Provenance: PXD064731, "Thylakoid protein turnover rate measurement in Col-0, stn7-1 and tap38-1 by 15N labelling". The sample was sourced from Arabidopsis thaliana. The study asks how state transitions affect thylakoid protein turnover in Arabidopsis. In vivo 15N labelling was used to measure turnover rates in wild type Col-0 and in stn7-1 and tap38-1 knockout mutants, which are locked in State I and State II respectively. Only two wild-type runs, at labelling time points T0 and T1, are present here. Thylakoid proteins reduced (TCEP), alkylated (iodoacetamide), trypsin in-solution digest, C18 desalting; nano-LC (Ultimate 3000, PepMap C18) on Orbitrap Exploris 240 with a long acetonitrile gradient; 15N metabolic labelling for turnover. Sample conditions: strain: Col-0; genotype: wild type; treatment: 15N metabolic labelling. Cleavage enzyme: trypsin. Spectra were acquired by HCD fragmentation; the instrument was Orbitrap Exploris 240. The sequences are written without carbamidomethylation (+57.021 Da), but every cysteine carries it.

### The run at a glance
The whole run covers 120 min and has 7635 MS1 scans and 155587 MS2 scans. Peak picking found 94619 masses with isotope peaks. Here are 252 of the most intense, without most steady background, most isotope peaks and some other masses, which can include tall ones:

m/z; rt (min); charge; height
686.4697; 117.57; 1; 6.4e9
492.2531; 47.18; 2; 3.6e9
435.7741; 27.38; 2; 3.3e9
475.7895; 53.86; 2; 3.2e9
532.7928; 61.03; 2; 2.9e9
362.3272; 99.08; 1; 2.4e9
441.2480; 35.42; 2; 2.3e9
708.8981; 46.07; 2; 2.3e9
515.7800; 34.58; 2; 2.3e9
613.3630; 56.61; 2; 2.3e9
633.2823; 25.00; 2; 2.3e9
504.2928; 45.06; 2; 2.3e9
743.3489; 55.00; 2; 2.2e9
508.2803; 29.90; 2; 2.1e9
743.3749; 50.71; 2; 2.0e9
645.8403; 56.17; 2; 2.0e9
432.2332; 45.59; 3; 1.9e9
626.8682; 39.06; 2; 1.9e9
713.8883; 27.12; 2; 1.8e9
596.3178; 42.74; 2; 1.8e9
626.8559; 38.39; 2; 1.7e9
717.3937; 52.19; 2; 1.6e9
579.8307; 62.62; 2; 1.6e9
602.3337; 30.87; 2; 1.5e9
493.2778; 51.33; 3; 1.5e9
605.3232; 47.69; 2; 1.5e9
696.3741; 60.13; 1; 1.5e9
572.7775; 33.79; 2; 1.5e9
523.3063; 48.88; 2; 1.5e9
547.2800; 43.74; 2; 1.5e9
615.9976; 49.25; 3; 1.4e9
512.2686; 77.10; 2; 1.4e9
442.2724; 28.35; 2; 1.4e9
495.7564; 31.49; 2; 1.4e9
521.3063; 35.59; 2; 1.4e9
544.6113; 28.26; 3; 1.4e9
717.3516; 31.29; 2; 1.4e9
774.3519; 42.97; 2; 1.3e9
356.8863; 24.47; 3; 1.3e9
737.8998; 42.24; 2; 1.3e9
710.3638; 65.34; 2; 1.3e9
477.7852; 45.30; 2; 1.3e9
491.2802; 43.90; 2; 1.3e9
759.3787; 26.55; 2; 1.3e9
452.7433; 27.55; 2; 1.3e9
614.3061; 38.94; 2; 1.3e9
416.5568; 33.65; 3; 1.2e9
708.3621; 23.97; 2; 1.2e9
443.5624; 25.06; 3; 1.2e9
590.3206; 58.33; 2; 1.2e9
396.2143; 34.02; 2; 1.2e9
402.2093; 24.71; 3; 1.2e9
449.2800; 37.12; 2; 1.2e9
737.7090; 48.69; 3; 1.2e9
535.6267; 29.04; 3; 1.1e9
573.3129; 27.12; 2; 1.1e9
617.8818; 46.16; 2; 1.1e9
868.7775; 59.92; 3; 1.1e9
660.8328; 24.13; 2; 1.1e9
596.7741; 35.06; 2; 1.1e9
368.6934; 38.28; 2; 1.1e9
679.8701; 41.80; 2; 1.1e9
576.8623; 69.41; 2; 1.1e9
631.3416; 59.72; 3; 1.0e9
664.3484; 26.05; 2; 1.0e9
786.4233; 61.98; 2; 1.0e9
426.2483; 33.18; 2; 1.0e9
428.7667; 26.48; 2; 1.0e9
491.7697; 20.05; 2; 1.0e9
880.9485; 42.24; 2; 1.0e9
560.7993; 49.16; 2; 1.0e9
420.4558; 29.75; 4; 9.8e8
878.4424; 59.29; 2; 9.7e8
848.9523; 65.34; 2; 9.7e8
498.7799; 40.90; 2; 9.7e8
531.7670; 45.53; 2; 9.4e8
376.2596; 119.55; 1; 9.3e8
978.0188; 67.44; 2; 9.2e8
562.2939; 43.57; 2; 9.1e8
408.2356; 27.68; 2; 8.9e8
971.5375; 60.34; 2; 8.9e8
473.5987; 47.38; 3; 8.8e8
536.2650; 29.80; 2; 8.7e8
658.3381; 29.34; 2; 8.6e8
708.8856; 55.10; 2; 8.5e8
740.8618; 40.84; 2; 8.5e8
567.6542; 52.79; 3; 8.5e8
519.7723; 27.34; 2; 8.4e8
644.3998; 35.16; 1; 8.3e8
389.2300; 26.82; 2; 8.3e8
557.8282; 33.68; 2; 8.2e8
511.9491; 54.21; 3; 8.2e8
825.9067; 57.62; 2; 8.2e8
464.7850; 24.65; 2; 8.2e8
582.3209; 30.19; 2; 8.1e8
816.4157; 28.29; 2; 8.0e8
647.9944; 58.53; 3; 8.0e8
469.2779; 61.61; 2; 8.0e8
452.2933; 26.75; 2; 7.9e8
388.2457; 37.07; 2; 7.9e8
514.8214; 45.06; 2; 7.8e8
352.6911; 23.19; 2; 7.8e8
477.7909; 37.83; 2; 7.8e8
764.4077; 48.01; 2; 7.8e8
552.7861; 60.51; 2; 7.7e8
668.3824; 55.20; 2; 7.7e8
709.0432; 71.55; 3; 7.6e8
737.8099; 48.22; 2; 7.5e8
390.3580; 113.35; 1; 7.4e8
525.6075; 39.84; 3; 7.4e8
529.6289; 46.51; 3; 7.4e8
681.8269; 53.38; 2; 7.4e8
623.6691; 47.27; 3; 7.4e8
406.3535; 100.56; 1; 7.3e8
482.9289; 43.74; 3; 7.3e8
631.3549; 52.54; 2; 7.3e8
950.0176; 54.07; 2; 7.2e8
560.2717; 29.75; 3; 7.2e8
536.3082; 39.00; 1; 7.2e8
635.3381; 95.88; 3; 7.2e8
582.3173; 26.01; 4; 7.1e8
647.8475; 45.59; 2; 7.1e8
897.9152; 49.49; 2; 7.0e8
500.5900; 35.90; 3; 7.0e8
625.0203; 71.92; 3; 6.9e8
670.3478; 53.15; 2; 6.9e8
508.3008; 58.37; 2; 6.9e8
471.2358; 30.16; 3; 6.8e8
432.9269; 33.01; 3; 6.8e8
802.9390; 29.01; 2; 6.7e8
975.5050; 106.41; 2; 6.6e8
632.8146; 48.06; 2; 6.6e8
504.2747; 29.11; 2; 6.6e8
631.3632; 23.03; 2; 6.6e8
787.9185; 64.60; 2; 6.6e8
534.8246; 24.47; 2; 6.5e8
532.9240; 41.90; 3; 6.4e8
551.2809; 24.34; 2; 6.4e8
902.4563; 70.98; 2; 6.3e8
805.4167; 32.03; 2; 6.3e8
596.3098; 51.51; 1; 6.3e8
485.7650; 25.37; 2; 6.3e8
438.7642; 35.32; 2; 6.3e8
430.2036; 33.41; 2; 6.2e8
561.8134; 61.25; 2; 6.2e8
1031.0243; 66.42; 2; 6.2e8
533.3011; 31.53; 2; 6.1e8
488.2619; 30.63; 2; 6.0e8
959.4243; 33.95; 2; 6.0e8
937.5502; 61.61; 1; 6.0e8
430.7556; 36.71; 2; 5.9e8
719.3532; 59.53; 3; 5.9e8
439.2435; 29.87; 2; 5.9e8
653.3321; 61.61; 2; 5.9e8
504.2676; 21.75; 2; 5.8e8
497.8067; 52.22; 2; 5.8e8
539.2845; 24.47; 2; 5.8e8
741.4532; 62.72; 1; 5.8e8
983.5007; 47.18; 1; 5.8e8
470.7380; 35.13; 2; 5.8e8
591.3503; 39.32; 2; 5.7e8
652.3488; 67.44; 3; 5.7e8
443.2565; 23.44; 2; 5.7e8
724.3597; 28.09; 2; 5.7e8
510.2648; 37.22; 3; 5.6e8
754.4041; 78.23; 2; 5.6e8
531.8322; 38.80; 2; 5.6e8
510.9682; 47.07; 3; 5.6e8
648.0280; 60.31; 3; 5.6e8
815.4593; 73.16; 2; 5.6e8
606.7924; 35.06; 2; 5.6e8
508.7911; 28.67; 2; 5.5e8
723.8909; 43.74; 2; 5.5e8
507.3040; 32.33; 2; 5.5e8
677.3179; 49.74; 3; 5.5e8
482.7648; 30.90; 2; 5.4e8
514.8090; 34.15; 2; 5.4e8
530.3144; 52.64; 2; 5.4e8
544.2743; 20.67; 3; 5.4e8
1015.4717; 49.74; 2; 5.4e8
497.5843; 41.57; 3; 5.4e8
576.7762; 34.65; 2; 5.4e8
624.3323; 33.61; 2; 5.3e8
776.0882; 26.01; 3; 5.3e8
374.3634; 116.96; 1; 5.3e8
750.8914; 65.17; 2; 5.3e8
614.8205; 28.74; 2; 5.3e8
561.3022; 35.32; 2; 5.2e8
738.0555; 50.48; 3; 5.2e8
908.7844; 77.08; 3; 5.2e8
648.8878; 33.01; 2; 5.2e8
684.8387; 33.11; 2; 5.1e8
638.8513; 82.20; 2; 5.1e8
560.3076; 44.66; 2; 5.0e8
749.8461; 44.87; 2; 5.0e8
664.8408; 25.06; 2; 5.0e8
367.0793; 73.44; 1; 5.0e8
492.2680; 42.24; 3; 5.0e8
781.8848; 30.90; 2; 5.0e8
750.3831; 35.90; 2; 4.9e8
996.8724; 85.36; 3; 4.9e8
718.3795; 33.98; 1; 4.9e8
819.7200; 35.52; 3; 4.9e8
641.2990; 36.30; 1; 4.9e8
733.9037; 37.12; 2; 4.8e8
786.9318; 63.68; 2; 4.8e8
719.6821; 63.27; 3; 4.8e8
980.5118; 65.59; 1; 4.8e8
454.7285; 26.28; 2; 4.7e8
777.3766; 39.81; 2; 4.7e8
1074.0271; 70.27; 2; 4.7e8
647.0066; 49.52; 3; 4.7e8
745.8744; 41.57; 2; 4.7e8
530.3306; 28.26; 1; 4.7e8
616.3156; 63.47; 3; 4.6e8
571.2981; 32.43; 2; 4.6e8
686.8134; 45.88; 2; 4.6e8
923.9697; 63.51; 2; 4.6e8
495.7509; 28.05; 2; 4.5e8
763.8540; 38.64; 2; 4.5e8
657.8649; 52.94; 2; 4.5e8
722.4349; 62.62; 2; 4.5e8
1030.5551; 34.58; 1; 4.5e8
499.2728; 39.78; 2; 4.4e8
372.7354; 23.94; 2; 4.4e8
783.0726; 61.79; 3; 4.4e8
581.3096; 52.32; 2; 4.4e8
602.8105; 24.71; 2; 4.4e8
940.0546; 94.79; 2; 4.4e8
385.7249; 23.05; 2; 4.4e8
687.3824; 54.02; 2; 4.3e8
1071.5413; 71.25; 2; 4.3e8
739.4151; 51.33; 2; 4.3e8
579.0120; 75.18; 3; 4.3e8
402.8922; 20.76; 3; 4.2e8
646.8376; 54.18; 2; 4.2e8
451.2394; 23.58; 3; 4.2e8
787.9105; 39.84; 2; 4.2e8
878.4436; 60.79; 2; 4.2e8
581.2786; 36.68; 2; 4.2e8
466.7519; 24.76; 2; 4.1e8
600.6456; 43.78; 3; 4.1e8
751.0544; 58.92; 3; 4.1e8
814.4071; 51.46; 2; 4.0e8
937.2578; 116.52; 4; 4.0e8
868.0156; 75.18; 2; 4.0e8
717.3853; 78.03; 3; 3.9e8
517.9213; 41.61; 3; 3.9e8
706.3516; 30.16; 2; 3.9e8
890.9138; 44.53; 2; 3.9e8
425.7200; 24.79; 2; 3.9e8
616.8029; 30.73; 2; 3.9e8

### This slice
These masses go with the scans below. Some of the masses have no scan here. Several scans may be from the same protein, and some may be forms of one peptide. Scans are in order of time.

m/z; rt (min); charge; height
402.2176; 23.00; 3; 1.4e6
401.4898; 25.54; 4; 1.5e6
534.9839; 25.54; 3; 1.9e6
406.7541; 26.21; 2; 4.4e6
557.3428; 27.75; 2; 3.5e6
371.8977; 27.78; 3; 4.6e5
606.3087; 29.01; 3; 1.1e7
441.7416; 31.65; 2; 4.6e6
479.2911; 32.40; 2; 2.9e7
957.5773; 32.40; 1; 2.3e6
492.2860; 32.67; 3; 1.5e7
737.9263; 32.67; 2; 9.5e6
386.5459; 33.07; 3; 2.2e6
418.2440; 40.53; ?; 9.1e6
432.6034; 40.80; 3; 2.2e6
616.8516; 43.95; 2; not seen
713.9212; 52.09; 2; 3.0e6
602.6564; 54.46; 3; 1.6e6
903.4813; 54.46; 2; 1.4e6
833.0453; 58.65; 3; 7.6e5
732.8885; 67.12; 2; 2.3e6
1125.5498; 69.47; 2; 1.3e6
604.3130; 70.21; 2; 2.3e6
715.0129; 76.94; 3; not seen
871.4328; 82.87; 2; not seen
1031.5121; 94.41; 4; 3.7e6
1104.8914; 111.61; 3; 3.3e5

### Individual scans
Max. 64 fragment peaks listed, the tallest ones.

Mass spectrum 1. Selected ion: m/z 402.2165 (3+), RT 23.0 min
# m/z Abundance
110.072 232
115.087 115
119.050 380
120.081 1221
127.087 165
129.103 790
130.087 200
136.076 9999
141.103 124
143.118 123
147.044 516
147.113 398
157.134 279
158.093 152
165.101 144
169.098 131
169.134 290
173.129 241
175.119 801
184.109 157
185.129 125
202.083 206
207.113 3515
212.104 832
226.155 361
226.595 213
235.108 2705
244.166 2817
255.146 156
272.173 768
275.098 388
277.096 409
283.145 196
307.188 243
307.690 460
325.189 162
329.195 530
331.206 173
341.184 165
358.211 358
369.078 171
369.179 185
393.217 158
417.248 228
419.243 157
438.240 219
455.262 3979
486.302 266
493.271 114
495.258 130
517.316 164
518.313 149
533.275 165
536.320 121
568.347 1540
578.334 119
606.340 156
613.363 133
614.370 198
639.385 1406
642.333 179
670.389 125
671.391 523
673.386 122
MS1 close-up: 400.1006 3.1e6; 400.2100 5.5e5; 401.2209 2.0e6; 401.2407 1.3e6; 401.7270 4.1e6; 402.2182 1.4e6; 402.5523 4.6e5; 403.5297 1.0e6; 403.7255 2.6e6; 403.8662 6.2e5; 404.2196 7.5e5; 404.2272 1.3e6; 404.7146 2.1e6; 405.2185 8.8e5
Identified fragments:
y1 +R 175.119
y2 +P 272.173
y4 +TL 486.302
b4 533.275
y1-NH3 158.093
y2-NH3 255.146
b2-H2O++ 120.081
b3-NH3 369.179
a3 358.211
Suggested sequence: KQEFADTLPR
Confidence in the match: 0.70
Runners-up: GGSFSRGRGAPR (0.05)
From: Cytochrome c biogenesis protein CCS1, chloroplastic (CCS1, Q9XIA4), if the peptide is right

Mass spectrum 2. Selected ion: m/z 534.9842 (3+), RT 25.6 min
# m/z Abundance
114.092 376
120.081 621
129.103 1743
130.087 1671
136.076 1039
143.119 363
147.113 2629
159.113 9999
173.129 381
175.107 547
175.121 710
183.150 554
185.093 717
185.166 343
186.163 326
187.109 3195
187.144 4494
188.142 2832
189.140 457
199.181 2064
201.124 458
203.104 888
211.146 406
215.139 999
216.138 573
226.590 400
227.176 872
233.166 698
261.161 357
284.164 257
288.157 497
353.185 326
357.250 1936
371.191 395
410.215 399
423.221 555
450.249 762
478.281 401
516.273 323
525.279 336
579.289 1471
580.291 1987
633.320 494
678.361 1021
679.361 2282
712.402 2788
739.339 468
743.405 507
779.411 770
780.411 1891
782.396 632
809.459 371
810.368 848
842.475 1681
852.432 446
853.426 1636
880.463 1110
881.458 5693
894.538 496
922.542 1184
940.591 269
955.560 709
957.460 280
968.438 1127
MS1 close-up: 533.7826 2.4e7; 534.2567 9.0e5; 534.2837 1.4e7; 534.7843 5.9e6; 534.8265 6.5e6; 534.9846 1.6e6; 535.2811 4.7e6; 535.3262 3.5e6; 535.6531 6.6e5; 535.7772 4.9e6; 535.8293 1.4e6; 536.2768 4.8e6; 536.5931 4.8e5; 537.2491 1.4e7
Identified fragments:
y1 +K 147.113
y3++ +GL 159.113
y9 940.591
b2 +KS 216.138
y1-H2O 129.103
y1-NH3 130.087
a2 188.142
Y immonium 136.076
Suggested sequence: KSGINYTIVRPGGLK
Confidence in the match: 0.90
Runners-up: none found
From: Uncharacterized protein At2g34460, chloroplastic (At2g34460, Q8H124)
Likely also present: SVTTVEFQR (2+), giving y1 175.121, b2 187.109, b3 288.157, y3 450.249, y4 579.289, y5 678.361

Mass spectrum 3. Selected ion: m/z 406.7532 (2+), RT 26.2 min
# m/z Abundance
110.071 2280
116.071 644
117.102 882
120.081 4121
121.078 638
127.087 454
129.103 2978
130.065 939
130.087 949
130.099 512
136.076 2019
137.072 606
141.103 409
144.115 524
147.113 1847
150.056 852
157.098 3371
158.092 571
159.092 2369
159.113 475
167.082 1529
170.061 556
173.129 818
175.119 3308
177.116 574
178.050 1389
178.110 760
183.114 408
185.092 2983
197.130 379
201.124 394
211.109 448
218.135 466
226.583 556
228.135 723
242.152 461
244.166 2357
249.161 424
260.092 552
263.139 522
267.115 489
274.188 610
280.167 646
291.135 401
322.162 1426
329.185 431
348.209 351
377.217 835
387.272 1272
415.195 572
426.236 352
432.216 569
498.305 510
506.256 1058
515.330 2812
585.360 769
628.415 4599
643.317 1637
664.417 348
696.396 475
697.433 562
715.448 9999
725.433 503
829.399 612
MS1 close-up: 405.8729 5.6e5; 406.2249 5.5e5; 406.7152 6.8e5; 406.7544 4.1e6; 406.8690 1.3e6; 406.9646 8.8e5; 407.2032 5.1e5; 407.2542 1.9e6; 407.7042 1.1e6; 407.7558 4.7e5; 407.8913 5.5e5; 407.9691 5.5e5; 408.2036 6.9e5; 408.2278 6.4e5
Identified fragments:
y1 +R 175.119
y2 +V 274.188
y3 +I 387.272
y4 +Q 515.330
y5 +L 628.415
y6 +S 715.448
b2 +PS 185.092
b4 +LQ 426.236
y1-NH3 158.092
y4-NH3 498.305
y6-H2O 697.433
b2-H2O 167.082
b3-H2O 280.167
a2 157.098
SL-CO internal 173.129
SL-H2O internal 183.114
SL internal 201.124
LQ internal 242.152
SLQ internal 329.185
Suggested sequence: PSLQIVR
Confidence in the match: 0.99
Runners-up: none found
From: Uncharacterized protein At2g34460, chloroplastic (At2g34460, Q8H124)

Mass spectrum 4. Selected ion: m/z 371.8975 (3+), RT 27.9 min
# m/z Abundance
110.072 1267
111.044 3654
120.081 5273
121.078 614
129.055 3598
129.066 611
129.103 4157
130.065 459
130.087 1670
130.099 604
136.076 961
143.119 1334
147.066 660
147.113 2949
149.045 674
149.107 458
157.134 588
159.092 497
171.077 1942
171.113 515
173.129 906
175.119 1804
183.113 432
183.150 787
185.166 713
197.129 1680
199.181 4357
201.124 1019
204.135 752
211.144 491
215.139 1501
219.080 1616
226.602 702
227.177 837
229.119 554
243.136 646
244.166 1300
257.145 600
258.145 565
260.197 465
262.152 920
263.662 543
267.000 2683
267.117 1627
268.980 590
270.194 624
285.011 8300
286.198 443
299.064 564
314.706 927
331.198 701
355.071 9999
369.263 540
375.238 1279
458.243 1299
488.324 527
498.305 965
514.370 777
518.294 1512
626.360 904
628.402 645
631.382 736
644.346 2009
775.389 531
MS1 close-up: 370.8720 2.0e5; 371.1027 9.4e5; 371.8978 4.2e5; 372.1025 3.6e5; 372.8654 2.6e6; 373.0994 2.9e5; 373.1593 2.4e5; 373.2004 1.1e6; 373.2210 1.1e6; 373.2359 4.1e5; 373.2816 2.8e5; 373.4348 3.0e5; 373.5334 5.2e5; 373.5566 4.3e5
Identified fragments:
y1 +R 175.119
y2 +S 262.152
y3 +L 375.238
y4 +L 488.324
b2 +RI 270.194
b3 +V 369.263
b4 +E 498.305
b5 +Q 626.360
Suggested sequence: RIVEQLLSR
Confidence in the match: 0.90
Runners-up: none found
From: Uncharacterized protein At2g34460, chloroplastic (At2g34460, Q8H124)

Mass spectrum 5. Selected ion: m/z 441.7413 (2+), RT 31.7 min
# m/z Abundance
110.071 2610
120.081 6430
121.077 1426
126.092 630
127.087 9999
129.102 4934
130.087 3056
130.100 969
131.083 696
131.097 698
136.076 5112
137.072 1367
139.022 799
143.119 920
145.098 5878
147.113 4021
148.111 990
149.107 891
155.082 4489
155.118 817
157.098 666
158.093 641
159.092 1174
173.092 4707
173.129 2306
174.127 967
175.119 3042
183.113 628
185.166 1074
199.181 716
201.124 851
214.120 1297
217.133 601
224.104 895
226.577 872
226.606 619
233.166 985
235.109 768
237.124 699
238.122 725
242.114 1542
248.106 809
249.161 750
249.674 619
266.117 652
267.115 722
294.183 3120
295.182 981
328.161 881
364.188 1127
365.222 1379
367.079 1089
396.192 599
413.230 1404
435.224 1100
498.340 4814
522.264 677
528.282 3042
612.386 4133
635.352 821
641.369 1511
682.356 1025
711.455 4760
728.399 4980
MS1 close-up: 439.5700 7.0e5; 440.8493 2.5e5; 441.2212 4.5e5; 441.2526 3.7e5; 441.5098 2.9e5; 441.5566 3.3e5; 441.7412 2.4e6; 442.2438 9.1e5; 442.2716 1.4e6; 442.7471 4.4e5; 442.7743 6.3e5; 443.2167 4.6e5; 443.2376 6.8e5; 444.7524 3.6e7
Identified fragments:
y1 +K 147.113
y2 +F 294.183
y3 +A 365.222
y4 +Y 528.282
y5 +L 641.369
y6 +S 728.399
y7++ +P 413.230
b2 +GP 155.082
b3 +S 242.114
y1-H2O 129.102
y1-NH3 130.087
b2-H2O 137.072
b3-H2O 224.104
a2 127.087
a3 214.120
SL-CO internal 173.129
SL-H2O internal 183.113
SL internal 201.124
YA internal 235.109
SLY internal 364.188
SLYA internal 435.224
F immonium 120.081
Y immonium 136.076
Suggested sequence: GPSLYAFK
Confidence in the match: 0.99
Runners-up: none found
From: Cytochrome c biogenesis protein CCS1, chloroplastic (CCS1, Q9XIA4)

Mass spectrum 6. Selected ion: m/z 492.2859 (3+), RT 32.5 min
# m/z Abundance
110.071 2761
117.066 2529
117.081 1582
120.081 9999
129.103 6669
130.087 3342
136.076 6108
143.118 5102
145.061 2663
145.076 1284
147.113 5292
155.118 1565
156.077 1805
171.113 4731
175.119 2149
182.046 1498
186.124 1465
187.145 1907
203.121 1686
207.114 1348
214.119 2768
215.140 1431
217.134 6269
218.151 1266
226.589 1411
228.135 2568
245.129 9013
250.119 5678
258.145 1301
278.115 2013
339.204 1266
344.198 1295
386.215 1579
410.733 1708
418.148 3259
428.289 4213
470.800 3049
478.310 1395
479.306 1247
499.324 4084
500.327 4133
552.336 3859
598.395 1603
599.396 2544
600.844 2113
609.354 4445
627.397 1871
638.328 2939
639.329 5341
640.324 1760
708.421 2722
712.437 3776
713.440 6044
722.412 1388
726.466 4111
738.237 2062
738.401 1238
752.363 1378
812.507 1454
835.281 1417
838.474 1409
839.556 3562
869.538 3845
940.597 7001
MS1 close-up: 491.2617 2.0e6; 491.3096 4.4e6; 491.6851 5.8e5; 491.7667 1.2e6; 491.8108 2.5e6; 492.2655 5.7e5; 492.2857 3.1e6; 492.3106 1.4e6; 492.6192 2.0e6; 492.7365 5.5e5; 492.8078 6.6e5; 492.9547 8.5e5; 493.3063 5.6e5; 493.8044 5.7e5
Identified fragments:
y1 +K 147.113
y6 627.397
y7 +V 726.466
y8 +I 839.556
y9 +T 940.597
y9++ 470.800
y10++ +Y 552.336
y11++ +N 609.354
b2 +SG 145.061
b3 +I 258.145
y1-H2O 129.103
y1-NH3 130.087
y11-NH3++ 600.844
a2 117.066
GGL internal 228.135
Y immonium 136.076
Suggested sequence: SGINYTIVRPGGLK
Confidence in the match: 0.99
Runners-up: none found
From: Uncharacterized protein At2g34460, chloroplastic (At2g34460, Q8H124)
Likely also present: LGVNVAPIAK (2+), giving b2 171.113, y2 218.151, y4 428.289, y5 499.324, y6 598.395, y7 712.437

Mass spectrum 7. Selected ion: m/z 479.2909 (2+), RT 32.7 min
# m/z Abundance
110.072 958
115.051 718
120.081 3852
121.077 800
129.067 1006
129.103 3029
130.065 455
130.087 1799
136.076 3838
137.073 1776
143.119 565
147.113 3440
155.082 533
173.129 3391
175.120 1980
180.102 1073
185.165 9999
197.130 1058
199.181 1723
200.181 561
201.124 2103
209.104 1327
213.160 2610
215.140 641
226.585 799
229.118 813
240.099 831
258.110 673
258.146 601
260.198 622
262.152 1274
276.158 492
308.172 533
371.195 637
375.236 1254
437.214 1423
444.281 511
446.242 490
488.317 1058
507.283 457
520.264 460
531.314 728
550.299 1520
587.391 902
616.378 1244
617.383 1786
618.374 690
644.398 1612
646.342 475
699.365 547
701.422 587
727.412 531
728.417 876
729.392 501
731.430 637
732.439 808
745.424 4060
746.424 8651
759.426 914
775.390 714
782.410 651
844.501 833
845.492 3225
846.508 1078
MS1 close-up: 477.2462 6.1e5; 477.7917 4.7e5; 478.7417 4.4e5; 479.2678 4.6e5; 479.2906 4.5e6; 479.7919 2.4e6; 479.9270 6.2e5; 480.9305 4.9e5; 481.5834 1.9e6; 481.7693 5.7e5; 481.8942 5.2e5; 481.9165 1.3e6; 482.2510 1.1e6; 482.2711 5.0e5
Relative to scan 4, the neutral mass is about 156.10 Da lighter. The peaks in common include scan 4's y1, y2, y3 and y4. Shifted by that mass: that scan's b3 to 213.160 (b2 here).
Identified fragments:
y1 +R 175.120
y2 +S 262.152
y3 +L 375.236
y4 +L 488.317
y5 +Q 616.378
y6 +E 745.424
y7 +V 844.501
b2 +IV 213.160
y6-H2O 727.412
a2 185.165
EQL internal 371.195
Suggested sequence: IVEQLLSR
Confidence in the match: 0.99
Runners-up: none found
From: Uncharacterized protein At2g34460, chloroplastic (At2g34460, Q8H124)

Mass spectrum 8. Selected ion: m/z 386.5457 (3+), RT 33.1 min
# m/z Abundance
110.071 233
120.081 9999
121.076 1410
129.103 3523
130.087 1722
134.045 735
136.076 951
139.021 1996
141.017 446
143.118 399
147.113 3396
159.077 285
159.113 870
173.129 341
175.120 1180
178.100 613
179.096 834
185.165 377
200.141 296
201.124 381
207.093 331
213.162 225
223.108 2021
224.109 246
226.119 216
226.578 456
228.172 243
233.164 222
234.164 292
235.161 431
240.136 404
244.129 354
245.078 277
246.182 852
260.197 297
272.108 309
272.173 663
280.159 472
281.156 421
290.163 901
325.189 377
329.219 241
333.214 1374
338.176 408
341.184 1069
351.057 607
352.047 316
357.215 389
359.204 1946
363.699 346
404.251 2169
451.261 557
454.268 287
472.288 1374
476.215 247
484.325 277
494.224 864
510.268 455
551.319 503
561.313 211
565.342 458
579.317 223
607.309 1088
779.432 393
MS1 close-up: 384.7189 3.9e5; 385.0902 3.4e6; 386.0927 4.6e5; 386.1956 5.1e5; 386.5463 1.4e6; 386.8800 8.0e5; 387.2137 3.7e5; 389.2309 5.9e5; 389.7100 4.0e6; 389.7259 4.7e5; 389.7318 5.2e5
Identified fragments:
y1 +K 147.113
y2 +V 246.182
y3 +S 333.214
y4 +A 404.251
y5 +F 551.319
y7 +DL 779.432
y8++ +K 454.268
b4 494.224
b5 +L 607.309
y1-H2O 129.103
y1-NH3 130.087
y2-H2O 228.172
b4-H2O 476.215
a2 223.108
prec++ 579.317
AS internal 159.077
KD internal 244.129
KDL internal 357.215
F immonium 120.081
Y immonium 136.076
Suggested sequence: SYKDLFASVK
Confidence in the match: 0.99
Runners-up: none found
From: Uncharacterized protein At2g34460, chloroplastic (At2g34460, Q8H124)

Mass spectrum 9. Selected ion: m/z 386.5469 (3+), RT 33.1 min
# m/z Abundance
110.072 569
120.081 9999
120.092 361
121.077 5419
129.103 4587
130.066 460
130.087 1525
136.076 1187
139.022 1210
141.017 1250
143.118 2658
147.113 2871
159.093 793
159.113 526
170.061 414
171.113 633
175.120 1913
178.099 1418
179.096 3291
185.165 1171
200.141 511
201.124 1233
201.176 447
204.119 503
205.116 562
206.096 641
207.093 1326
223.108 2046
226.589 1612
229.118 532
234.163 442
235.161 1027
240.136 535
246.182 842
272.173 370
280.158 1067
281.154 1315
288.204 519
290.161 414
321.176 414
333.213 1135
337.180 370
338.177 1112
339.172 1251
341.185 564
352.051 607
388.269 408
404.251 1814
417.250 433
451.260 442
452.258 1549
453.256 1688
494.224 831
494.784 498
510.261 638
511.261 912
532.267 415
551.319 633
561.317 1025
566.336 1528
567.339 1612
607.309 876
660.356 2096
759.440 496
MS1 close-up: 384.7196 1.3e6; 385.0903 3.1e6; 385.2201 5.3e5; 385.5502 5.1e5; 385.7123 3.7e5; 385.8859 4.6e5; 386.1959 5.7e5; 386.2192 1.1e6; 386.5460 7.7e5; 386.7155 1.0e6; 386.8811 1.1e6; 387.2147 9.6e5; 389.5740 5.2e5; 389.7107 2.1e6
Same precursor as scan 8 and at about the same time. Recurring here: that scan's b4, b5, y1, y2, y3, y4 and y5.
Identified fragments:
y1 +K 147.113
y2 +V 246.182
y3 +S 333.213
y4 +A 404.251
y5 +F 551.319
b4 494.224
b5 +L 607.309
y1-H2O 129.103
y1-NH3 130.087
a2 223.108
F immonium 120.081
Y immonium 136.076
Suggested sequence: SYKDLFASVK
Confidence in the match: 0.99
Runners-up: none found
From: Uncharacterized protein At2g34460, chloroplastic (At2g34460, Q8H124)

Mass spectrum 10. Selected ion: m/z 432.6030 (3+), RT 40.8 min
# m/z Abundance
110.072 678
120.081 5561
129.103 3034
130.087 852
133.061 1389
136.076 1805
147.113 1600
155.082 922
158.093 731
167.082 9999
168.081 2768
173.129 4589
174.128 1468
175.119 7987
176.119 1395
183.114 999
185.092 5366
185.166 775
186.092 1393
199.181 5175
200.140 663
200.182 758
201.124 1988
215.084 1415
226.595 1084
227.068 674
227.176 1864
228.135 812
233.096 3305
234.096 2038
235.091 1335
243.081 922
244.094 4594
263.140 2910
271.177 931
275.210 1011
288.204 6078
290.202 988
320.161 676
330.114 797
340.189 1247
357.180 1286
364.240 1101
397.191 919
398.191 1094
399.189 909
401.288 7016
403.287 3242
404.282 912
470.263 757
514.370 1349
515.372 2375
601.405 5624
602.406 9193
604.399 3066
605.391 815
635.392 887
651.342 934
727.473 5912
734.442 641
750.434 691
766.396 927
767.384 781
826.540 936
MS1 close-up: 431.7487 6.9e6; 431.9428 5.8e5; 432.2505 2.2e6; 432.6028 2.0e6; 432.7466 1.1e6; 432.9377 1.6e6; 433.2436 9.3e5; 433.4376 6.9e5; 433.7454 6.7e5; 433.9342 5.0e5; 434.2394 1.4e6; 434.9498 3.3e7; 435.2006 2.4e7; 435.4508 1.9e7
Identified fragments:
y1 +K 147.113
y2 +K 275.210
y6 727.473
y6++ 364.240
y7 +V 826.540
b2 +LL 227.176
b4 +DQ 470.263
y1-H2O 129.103
y1-NH3 130.087
a2 199.181
a2 M+1 200.182
Suggested sequence: LLDQVPELIKK
Confidence in the match: 0.90
Runners-up: none found
From: Cytochrome c biogenesis protein CCS1, chloroplastic (CCS1, Q9XIA4)

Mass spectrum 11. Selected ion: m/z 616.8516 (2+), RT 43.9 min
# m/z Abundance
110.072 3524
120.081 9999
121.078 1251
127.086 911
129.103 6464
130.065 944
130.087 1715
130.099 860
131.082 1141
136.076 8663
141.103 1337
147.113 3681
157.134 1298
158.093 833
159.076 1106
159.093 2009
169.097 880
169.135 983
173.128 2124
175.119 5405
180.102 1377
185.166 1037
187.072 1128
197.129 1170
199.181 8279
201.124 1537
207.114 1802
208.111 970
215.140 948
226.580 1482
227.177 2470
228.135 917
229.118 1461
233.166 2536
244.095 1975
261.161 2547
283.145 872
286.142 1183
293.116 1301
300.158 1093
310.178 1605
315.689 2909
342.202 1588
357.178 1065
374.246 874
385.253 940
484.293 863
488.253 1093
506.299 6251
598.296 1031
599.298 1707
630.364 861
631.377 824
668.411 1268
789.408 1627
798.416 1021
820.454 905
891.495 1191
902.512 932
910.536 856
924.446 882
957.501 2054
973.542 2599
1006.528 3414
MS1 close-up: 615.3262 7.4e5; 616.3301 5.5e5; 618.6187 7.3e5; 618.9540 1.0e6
Identified fragments:
y1 +K 147.113
y2 +Y 310.178
y4 +PV 506.299
y7 +NSI 820.454
y8 +A 891.495
y9 +D 1006.528
b2 +LL 227.177
b3 +D 342.202
y1-H2O 129.103
y1-NH3 130.087
a2 199.181
LDA internal 300.158
Y immonium 136.076
Suggested sequence: LLDANSIPVYK
Confidence in the match: 0.99
Runners-up: none found
From: Phosphoglycerate mutase family protein (At5g62840, A0A178UQ29)

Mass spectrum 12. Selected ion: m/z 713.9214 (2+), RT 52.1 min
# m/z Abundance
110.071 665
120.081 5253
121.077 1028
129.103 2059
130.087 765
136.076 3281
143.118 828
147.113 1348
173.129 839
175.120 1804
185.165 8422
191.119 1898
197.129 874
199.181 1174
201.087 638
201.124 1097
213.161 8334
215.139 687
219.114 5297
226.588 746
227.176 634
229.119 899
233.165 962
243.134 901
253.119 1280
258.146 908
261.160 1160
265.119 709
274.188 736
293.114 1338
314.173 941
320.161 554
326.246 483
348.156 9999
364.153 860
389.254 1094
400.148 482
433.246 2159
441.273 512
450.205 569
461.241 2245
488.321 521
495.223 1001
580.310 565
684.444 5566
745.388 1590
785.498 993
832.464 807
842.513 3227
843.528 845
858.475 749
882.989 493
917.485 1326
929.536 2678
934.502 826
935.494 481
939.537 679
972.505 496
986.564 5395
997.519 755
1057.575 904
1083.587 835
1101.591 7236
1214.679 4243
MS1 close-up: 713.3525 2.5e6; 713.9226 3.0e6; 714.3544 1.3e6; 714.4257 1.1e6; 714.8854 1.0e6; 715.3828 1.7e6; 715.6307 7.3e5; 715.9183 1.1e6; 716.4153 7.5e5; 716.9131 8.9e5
Identified fragments:
y1 +R 175.120
y3 +TL 389.254
y4 +V 488.321
y6 +PV 684.444
y7 +T 785.498
y8 +G 842.513
y10 +GS 986.564
y11 +D 1101.591
y12 +L 1214.679
b2 +VL 213.161
b3 +L 326.246
b4 +D 441.273
y11-H2O 1083.587
a2 185.165
PV internal 197.129
LL-CO internal 199.181
TL internal 215.139
LL internal 227.176
LD internal 229.119
Suggested sequence: VLLDGSGTPVVTLR
Confidence in the match: 0.99
Runners-up: none found
From: Protein LURP-one-related 15 (At5g01750, Q9LZX1)
Likely also present: SLGIQAIGLEGDVR (2+), giving b2 201.124, b3 258.146, y2 274.188, y7 745.388, y8 858.475, y10 1057.575

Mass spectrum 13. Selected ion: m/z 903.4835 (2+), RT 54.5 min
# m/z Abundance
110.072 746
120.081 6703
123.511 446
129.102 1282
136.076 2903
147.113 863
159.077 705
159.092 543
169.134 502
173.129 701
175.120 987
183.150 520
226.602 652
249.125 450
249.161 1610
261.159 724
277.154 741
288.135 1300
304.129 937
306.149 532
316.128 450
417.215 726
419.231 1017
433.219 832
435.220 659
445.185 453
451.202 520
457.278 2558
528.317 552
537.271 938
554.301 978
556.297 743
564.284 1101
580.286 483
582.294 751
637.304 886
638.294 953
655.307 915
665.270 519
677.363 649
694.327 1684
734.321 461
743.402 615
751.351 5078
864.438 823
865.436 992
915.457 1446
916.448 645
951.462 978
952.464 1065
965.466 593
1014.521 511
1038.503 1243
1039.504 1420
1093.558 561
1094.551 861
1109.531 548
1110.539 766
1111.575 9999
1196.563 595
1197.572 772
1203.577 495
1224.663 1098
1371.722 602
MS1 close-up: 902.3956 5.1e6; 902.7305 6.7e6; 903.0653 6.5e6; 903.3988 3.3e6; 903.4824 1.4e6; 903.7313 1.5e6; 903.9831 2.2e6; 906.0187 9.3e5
Identified fragments:
y1 +K 147.113
y4 +PNV 457.278
y5 +A 528.317
y7 +TN 743.402
y9 +GD 915.457
y10 +V 1014.521
y11 +P 1111.575
y11++ 556.297
y12 +L 1224.663
y13 +F 1371.722
b2 +LY 277.154
b4 +GT 435.220
b5 +F 582.294
y1-H2O 129.102
y11-H2O 1093.558
y11-NH3 1094.551
b4-H2O 417.215
b5-H2O 564.284
b6-H2O 677.363
a2 249.161
a5 554.301
GT internal 159.077
TF internal 249.125
FL internal 261.159
GTFL internal 419.231
F immonium 120.081
Y immonium 136.076
Suggested sequence: LYGTFLPVGDTNAPNVK
Confidence in the match: 0.99
Runners-up: none found
From: Cytochrome c biogenesis protein CCS1, chloroplastic (CCS1, Q9XIA4)
Likely also present: GGGGSFGYSYGGGSGGGFSASSLGGGFGGGSR (3+), giving y1 175.120, b5 316.128, y5 433.219, y6 580.286, y7 637.304, y8 694.327, y9 751.351, y10 864.438, y11 951.462, y12 1038.503, y13 1109.531, y14 1196.563

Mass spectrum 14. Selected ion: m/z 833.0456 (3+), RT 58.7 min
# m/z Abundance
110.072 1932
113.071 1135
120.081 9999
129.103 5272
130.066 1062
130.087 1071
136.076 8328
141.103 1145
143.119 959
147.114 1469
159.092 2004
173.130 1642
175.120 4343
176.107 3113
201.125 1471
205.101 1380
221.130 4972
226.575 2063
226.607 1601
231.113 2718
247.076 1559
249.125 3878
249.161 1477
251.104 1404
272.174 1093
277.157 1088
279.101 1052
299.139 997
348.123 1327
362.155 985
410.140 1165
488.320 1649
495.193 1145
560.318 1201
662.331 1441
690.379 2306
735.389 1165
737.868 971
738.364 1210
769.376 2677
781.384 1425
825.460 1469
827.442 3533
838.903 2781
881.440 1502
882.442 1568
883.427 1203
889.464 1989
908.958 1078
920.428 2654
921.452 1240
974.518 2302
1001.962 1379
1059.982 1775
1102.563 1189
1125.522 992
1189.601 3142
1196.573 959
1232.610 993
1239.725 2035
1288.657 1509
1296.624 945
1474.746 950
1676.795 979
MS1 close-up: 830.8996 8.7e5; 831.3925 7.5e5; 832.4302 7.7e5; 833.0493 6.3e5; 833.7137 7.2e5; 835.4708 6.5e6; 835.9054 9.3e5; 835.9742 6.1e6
Identified fragments:
y1 +R 175.120
y4 +LSL 488.320
y6 +SD 690.379
y7 +H 827.442
y8 +F 974.518
y9 +Q 1102.563
y10 +S 1189.601
y11 +V 1288.657
y13 +GE 1474.746
y13++ 737.868
y14++ +S 781.384
y15 +D 1676.795
y15++ 838.903
y16++ +Y 920.428
y17++ +Y 1001.962
b2 +FT 249.125
b4 +MD 495.193
b2-H2O 231.113
b3-H2O 362.155
a2 221.130
LS-CO internal 173.130
LS internal 201.125
MD internal 247.076
DY-CO internal 251.104
DY internal 279.101
TMD internal 348.123
MDY internal 410.140
H immonium 110.072
F immonium 120.081
Y immonium 136.076
y13++ M+1 738.364
Suggested sequence: FTMDYYDSGEVSQFHSDLSLR
Confidence in the match: 0.99
Runners-up: none found
From: Cytochrome c biogenesis protein CCS1, chloroplastic (CCS1, Q9XIA4)

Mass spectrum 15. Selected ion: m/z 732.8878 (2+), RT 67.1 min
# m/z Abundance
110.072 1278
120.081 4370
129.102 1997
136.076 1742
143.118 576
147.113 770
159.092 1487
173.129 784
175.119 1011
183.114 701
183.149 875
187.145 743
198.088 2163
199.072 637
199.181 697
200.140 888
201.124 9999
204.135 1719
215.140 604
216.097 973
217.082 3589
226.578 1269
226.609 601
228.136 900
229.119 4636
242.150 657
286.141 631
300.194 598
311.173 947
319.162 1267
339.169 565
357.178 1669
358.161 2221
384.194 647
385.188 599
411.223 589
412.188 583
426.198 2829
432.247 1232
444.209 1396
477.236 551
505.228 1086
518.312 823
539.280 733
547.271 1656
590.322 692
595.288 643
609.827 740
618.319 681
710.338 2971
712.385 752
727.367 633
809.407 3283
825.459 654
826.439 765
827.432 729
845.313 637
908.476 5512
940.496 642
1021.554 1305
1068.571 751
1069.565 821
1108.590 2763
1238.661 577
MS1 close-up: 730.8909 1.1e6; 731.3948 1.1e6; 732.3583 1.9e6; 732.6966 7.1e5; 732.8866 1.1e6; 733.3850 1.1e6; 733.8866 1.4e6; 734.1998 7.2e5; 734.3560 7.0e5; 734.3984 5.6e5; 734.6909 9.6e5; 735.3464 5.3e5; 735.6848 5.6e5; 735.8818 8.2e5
Identified fragments:
y1 +K 147.113
y2 +G 204.135
y3 +D 319.162
y4 +L 432.247
y5 +D 547.271
y6 +Y 710.338
y7 +V 809.407
y8 +V 908.476
y9 +I 1021.554
y10 +S 1108.590
b2 +DL 229.119
b3 +Q 357.178
b4 +S 444.209
y1-H2O 129.102
y11-H2O++ 609.827
b3-H2O 339.169
b4-H2O 426.198
b5-H2O 539.280
a2 201.124
QS-H2O internal 198.088
QS internal 216.097
LQ internal 242.150
LDG internal 286.141
SIV internal 300.194
VVYD internal 477.236
Y immonium 136.076
Suggested sequence: DLQSIVVYDLDGK
Confidence in the match: 0.99
Runners-up: none found
From: Cytochrome c biogenesis protein CCS1, chloroplastic (CCS1, Q9XIA4)

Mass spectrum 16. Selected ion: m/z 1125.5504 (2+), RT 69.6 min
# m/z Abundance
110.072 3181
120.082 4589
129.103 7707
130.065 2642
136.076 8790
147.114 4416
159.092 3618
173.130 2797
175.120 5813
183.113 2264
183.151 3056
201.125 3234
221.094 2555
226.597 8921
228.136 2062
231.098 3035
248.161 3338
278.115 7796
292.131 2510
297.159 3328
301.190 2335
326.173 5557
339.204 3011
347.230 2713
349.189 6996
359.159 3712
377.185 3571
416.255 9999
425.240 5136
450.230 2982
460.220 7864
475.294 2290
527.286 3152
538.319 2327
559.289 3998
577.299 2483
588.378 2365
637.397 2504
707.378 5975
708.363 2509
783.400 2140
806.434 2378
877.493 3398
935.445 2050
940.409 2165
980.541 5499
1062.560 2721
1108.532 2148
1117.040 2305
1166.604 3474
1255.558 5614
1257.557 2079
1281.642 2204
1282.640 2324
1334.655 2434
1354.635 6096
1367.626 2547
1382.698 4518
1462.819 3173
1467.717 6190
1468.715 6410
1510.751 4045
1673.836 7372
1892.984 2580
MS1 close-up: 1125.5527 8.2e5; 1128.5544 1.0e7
Identified fragments:
y1 +K 147.114
y2 +T 248.161
y3 +V 347.230
y4 +Q 475.294
y5 +L 588.378
y9 980.541
y10 +W 1166.604
y11 +D 1281.642
y12 +T 1382.698
y13 +Q 1510.751
y14 +Y 1673.836
b2 +YG 221.094
b3 +G 278.115
b4 +V 377.185
b6 +TV 577.299
y1-H2O 129.103
b5-H2O 460.220
b6-H2O 559.289
a4 349.189
prec-NH3++ 1117.040
F immonium 120.082
Y immonium 136.076
W immonium 159.092
y11 M+1 1282.640
Suggested sequence: YGGVTVYQTDWSFSALQVTK
Confidence in the match: 0.90
Runners-up: none found
From: Cytochrome c biogenesis protein CCS1, chloroplastic (CCS1, Q9XIA4)

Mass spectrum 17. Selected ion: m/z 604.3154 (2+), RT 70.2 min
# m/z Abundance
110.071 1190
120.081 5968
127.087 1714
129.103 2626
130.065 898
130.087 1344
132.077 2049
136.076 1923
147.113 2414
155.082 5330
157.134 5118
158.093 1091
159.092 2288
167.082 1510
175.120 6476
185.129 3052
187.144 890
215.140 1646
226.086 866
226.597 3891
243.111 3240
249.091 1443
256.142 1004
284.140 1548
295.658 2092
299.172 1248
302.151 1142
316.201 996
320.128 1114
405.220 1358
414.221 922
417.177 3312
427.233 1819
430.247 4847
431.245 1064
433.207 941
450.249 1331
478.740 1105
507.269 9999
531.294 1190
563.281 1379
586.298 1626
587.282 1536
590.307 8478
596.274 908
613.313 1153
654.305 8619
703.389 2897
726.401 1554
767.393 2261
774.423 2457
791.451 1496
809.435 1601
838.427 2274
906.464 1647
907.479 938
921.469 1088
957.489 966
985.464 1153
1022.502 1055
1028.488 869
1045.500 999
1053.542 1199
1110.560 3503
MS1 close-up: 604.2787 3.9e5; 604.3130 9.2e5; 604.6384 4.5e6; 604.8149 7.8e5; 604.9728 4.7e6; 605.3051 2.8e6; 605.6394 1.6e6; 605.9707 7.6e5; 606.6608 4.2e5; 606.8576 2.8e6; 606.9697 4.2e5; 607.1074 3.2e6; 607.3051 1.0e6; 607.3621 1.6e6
Identified fragments:
y1 +K 147.113
y3 +PW 430.247
y4 +T 531.294
y6 +IF 791.451
y7 +D 906.464
y8 +F 1053.542
y9 +G 1110.560
b2 +PG 155.082
b3 +F 302.151
b4 +D 417.177
y1-H2O 129.103
y1-NH3 130.087
y6-NH3 774.423
b3-H2O 284.140
a2 127.087
GFD internal 320.128
GFDI internal 433.207
F immonium 120.081
W immonium 159.092
Suggested sequence: PGFDIFTPWK
Confidence in the match: 0.99
Runners-up: none found
From: Uncharacterized protein At2g34460, chloroplastic (At2g34460, Q8H124)

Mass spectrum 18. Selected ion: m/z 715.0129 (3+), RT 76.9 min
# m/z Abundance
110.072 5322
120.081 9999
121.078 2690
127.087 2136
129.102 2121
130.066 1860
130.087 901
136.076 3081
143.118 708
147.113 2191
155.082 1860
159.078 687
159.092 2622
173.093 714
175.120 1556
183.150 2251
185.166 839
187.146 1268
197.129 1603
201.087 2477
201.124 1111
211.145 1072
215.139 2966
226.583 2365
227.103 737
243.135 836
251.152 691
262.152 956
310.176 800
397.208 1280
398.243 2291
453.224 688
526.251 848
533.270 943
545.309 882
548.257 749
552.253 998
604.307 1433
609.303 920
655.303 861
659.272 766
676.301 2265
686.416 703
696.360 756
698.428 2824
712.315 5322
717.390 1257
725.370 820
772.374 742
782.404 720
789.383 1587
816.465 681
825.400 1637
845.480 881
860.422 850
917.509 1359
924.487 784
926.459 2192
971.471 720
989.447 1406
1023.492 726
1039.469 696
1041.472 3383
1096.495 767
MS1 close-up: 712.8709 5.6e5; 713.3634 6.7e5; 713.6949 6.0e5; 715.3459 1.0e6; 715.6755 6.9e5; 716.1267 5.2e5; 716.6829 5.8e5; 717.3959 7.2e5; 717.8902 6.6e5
Identified fragments:
y1 +K 147.113
y2 +Y 310.176
y3 +S 397.208
y4 +E 526.251
y5 +E 655.303
y6 +G 712.315
y7 +L 825.400
y8 +T 926.459
y9 +D 1041.472
b6 676.301
b7 +I 789.383
b8 +A 860.422
b9 +E 989.447
y1-H2O 129.102
y1-NH3 130.087
y13-H2O++ 725.370
b6-NH3 659.272
F immonium 120.081
Y immonium 136.076
Suggested sequence: QAFEEAIAELDTLGEESYK
Confidence in the match: 0.99
Runners-up: none found
From: 14-3-3-like protein G-BOX factor 14 lambda (GRF6, P48349) (or a close relative)

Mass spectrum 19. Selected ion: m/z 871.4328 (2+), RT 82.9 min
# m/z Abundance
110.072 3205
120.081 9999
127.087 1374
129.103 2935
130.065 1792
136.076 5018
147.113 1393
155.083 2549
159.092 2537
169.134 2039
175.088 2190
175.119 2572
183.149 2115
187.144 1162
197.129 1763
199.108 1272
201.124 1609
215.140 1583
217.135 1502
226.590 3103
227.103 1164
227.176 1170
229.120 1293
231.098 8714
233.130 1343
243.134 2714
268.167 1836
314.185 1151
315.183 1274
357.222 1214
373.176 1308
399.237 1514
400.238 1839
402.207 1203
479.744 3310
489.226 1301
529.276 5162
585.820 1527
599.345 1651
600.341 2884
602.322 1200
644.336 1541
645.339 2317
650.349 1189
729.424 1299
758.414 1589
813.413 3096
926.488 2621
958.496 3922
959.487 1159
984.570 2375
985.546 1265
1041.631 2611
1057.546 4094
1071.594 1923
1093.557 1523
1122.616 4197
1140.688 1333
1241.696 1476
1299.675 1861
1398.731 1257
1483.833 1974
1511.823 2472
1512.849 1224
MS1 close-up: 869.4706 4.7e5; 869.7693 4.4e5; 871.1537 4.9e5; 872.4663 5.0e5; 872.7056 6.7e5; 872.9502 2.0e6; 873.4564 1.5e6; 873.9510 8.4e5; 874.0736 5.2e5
Identified fragments:
y1 +R 175.119
y6 813.413
y7 +L 926.488
y9 +PV 1122.616
a2 233.130
F immonium 120.081
Y immonium 136.076
W immonium 159.092
Suggested sequence: YPEDNPVLGFFTWR with an M+1 precursor
Confidence in the match: 0.55
Runners-up: none found
From: Cytochrome c biogenesis protein CCS1, chloroplastic (CCS1, Q9XIA4), if the peptide is right

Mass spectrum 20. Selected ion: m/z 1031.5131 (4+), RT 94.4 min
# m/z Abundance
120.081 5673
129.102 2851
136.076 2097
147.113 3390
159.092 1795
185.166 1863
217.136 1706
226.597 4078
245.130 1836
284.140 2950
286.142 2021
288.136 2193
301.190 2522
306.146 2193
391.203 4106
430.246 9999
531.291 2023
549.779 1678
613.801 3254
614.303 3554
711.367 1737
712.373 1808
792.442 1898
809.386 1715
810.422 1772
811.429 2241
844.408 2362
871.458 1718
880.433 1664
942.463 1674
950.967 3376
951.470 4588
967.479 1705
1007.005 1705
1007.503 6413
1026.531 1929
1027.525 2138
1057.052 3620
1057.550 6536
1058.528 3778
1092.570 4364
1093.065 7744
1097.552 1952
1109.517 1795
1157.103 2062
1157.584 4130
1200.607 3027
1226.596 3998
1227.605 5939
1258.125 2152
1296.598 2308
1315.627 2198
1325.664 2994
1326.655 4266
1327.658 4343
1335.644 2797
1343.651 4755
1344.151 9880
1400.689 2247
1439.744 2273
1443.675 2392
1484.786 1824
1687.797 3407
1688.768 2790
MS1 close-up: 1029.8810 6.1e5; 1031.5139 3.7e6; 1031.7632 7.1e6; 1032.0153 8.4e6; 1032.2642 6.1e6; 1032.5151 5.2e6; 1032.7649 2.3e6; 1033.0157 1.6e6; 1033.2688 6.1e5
Relative to scan 17, the neutral mass is about 2915.41 Da heavier. The peaks in common include scan 17's y1, y3 and y4.
Identified fragments:
y1 +K 147.113
y3 +PW 430.246
y4 +T 531.291
y17++ 1007.005
b3 +ADV 286.142
b11 1097.552
b12 +E 1226.596
b12++ 613.801
b13 +V 1325.664
y1-H2O 129.102
b14-NH3++ 711.367
TGF-H2O internal 288.136
TGF internal 306.146
F immonium 120.081
W immonium 159.092
b12++ M+1 614.303
b12 M+1 1227.605
Suggested sequence: ADVTEGPDKLAEVIGDDSQAVICATGFRPGFDIFTPWK
Confidence in the match: 0.60
Runners-up: none found
From: Uncharacterized protein At2g34460, chloroplastic (At2g34460, Q8H124), if the peptide is right

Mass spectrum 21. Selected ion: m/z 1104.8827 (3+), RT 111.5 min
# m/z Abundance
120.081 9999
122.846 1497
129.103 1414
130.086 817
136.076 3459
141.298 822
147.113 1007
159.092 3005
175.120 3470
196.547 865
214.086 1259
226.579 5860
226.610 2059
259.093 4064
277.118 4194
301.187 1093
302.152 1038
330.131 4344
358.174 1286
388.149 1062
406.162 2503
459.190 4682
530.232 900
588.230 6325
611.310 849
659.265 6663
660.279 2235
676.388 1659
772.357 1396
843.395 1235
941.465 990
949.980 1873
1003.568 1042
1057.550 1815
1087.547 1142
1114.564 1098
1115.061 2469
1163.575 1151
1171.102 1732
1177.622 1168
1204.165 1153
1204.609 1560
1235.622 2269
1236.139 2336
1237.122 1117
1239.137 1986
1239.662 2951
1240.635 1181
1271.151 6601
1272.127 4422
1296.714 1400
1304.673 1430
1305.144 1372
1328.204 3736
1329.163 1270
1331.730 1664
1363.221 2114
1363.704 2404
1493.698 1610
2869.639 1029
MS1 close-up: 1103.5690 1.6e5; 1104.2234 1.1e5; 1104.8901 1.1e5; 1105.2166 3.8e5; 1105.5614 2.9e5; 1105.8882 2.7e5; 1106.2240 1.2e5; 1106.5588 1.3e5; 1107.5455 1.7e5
Identified fragments:
y1 +R 175.120
y5 676.388
y16++ 949.980
y19++ +DTL 1114.564
y20++ +L 1171.102
y21++ +E 1235.622
y22++ +A 1271.151
y24++ +AI 1363.221
b4 459.190
b5 +E 588.230
b6 +A 659.265
b7 +I 772.357
b8 +A 843.395
y16-NH3++ 941.465
a3 302.152
EE internal 259.093
FE internal 277.118
EEA internal 330.131
FEE-H2O internal 388.149
FEE internal 406.162
F immonium 120.081
Y immonium 136.076
y19++ M+1 1115.061
Suggested sequence: [Gln->pyro-Glu]-QAFEEAIAELDTLGEESYKDSTLIM[Oxidation]QLLR
Confidence in the match: 0.90
Runners-up: none found
From: 14-3-3-like protein G-BOX factor 14 lambda (GRF6, P48349) (or a close relative)

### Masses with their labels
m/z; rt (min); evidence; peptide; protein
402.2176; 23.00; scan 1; KQEFADTLPR (uncertain); CCS1, if the peptide is right
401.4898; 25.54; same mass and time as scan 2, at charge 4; KSGINYTIVRPGGLK; At2g34460
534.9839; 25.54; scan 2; KSGINYTIVRPGGLK; At2g34460
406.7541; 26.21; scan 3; PSLQIVR; At2g34460
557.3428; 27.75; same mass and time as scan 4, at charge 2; RIVEQLLSR; At2g34460
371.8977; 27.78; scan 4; RIVEQLLSR; At2g34460
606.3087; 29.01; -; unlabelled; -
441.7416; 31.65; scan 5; GPSLYAFK; CCS1
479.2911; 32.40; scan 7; IVEQLLSR; At2g34460
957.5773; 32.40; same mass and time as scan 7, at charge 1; IVEQLLSR; At2g34460
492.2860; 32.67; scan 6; SGINYTIVRPGGLK; At2g34460
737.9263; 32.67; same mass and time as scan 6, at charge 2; SGINYTIVRPGGLK; At2g34460
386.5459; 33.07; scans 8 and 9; SYKDLFASVK; At2g34460
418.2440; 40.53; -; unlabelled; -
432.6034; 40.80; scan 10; LLDQVPELIKK; CCS1
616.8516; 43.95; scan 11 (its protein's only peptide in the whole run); LLDANSIPVYK; Phosphoglycerate mutase family protein (A0A178UQ29) (rests on one peptide)
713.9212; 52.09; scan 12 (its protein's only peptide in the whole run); VLLDGSGTPVVTLR; At5g01750 (rests on one peptide)
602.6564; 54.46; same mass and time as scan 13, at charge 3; LYGTFLPVGDTNAPNVK; CCS1
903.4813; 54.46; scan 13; LYGTFLPVGDTNAPNVK; CCS1
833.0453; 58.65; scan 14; FTMDYYDSGEVSQFHSDLSLR; CCS1
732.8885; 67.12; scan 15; DLQSIVVYDLDGK; CCS1
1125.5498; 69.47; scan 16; YGGVTVYQTDWSFSALQVTK; CCS1
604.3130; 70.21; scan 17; PGFDIFTPWK; At2g34460
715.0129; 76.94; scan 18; QAFEEAIAELDTLGEESYK; GRF6 (or a close relative)
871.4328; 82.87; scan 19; YPEDNPVLGFFTWR with an M+1 precursor (uncertain); CCS1, if the peptide is right
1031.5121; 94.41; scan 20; ADVTEGPDKLAEVIGDDSQAVICATGFRPGFDIFTPWK (uncertain); At2g34460, if the peptide is right
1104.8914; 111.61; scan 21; [Gln->pyro-Glu]-QAFEEAIAELDTLGEESYKDSTLIM[Oxidation]QLLR; GRF6 (or a close relative)

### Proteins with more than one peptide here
- Scans 2, 3, 4, 6, 7, 8, 9 and 17: 7 peptides of Uncharacterized protein At2g34460, chloroplastic (At2g34460, Q8H124). These scans cover residues 61-69, 91-97, 126-135, 199-213 and 269-278 of its 280 residues. Scan 20 may belong here too.
- Scans 5, 10, 13, 14, 15 and 16: 6 peptides of Cytochrome c biogenesis protein CCS1, chloroplastic (CCS1, Q9XIA4). These scans cover residues 243-250, 320-340, 360-379, 400-416, 424-436 and 528-538 of its 547 residues. Scans 1 and 19 may belong here too.
- Scans 18 and 21: 2 peptides of 14-3-3-like protein G-BOX factor 14 lambda (GRF6, P48349). These scans cover residues 203-231 of its 248 residues. Each could also come from a close relative.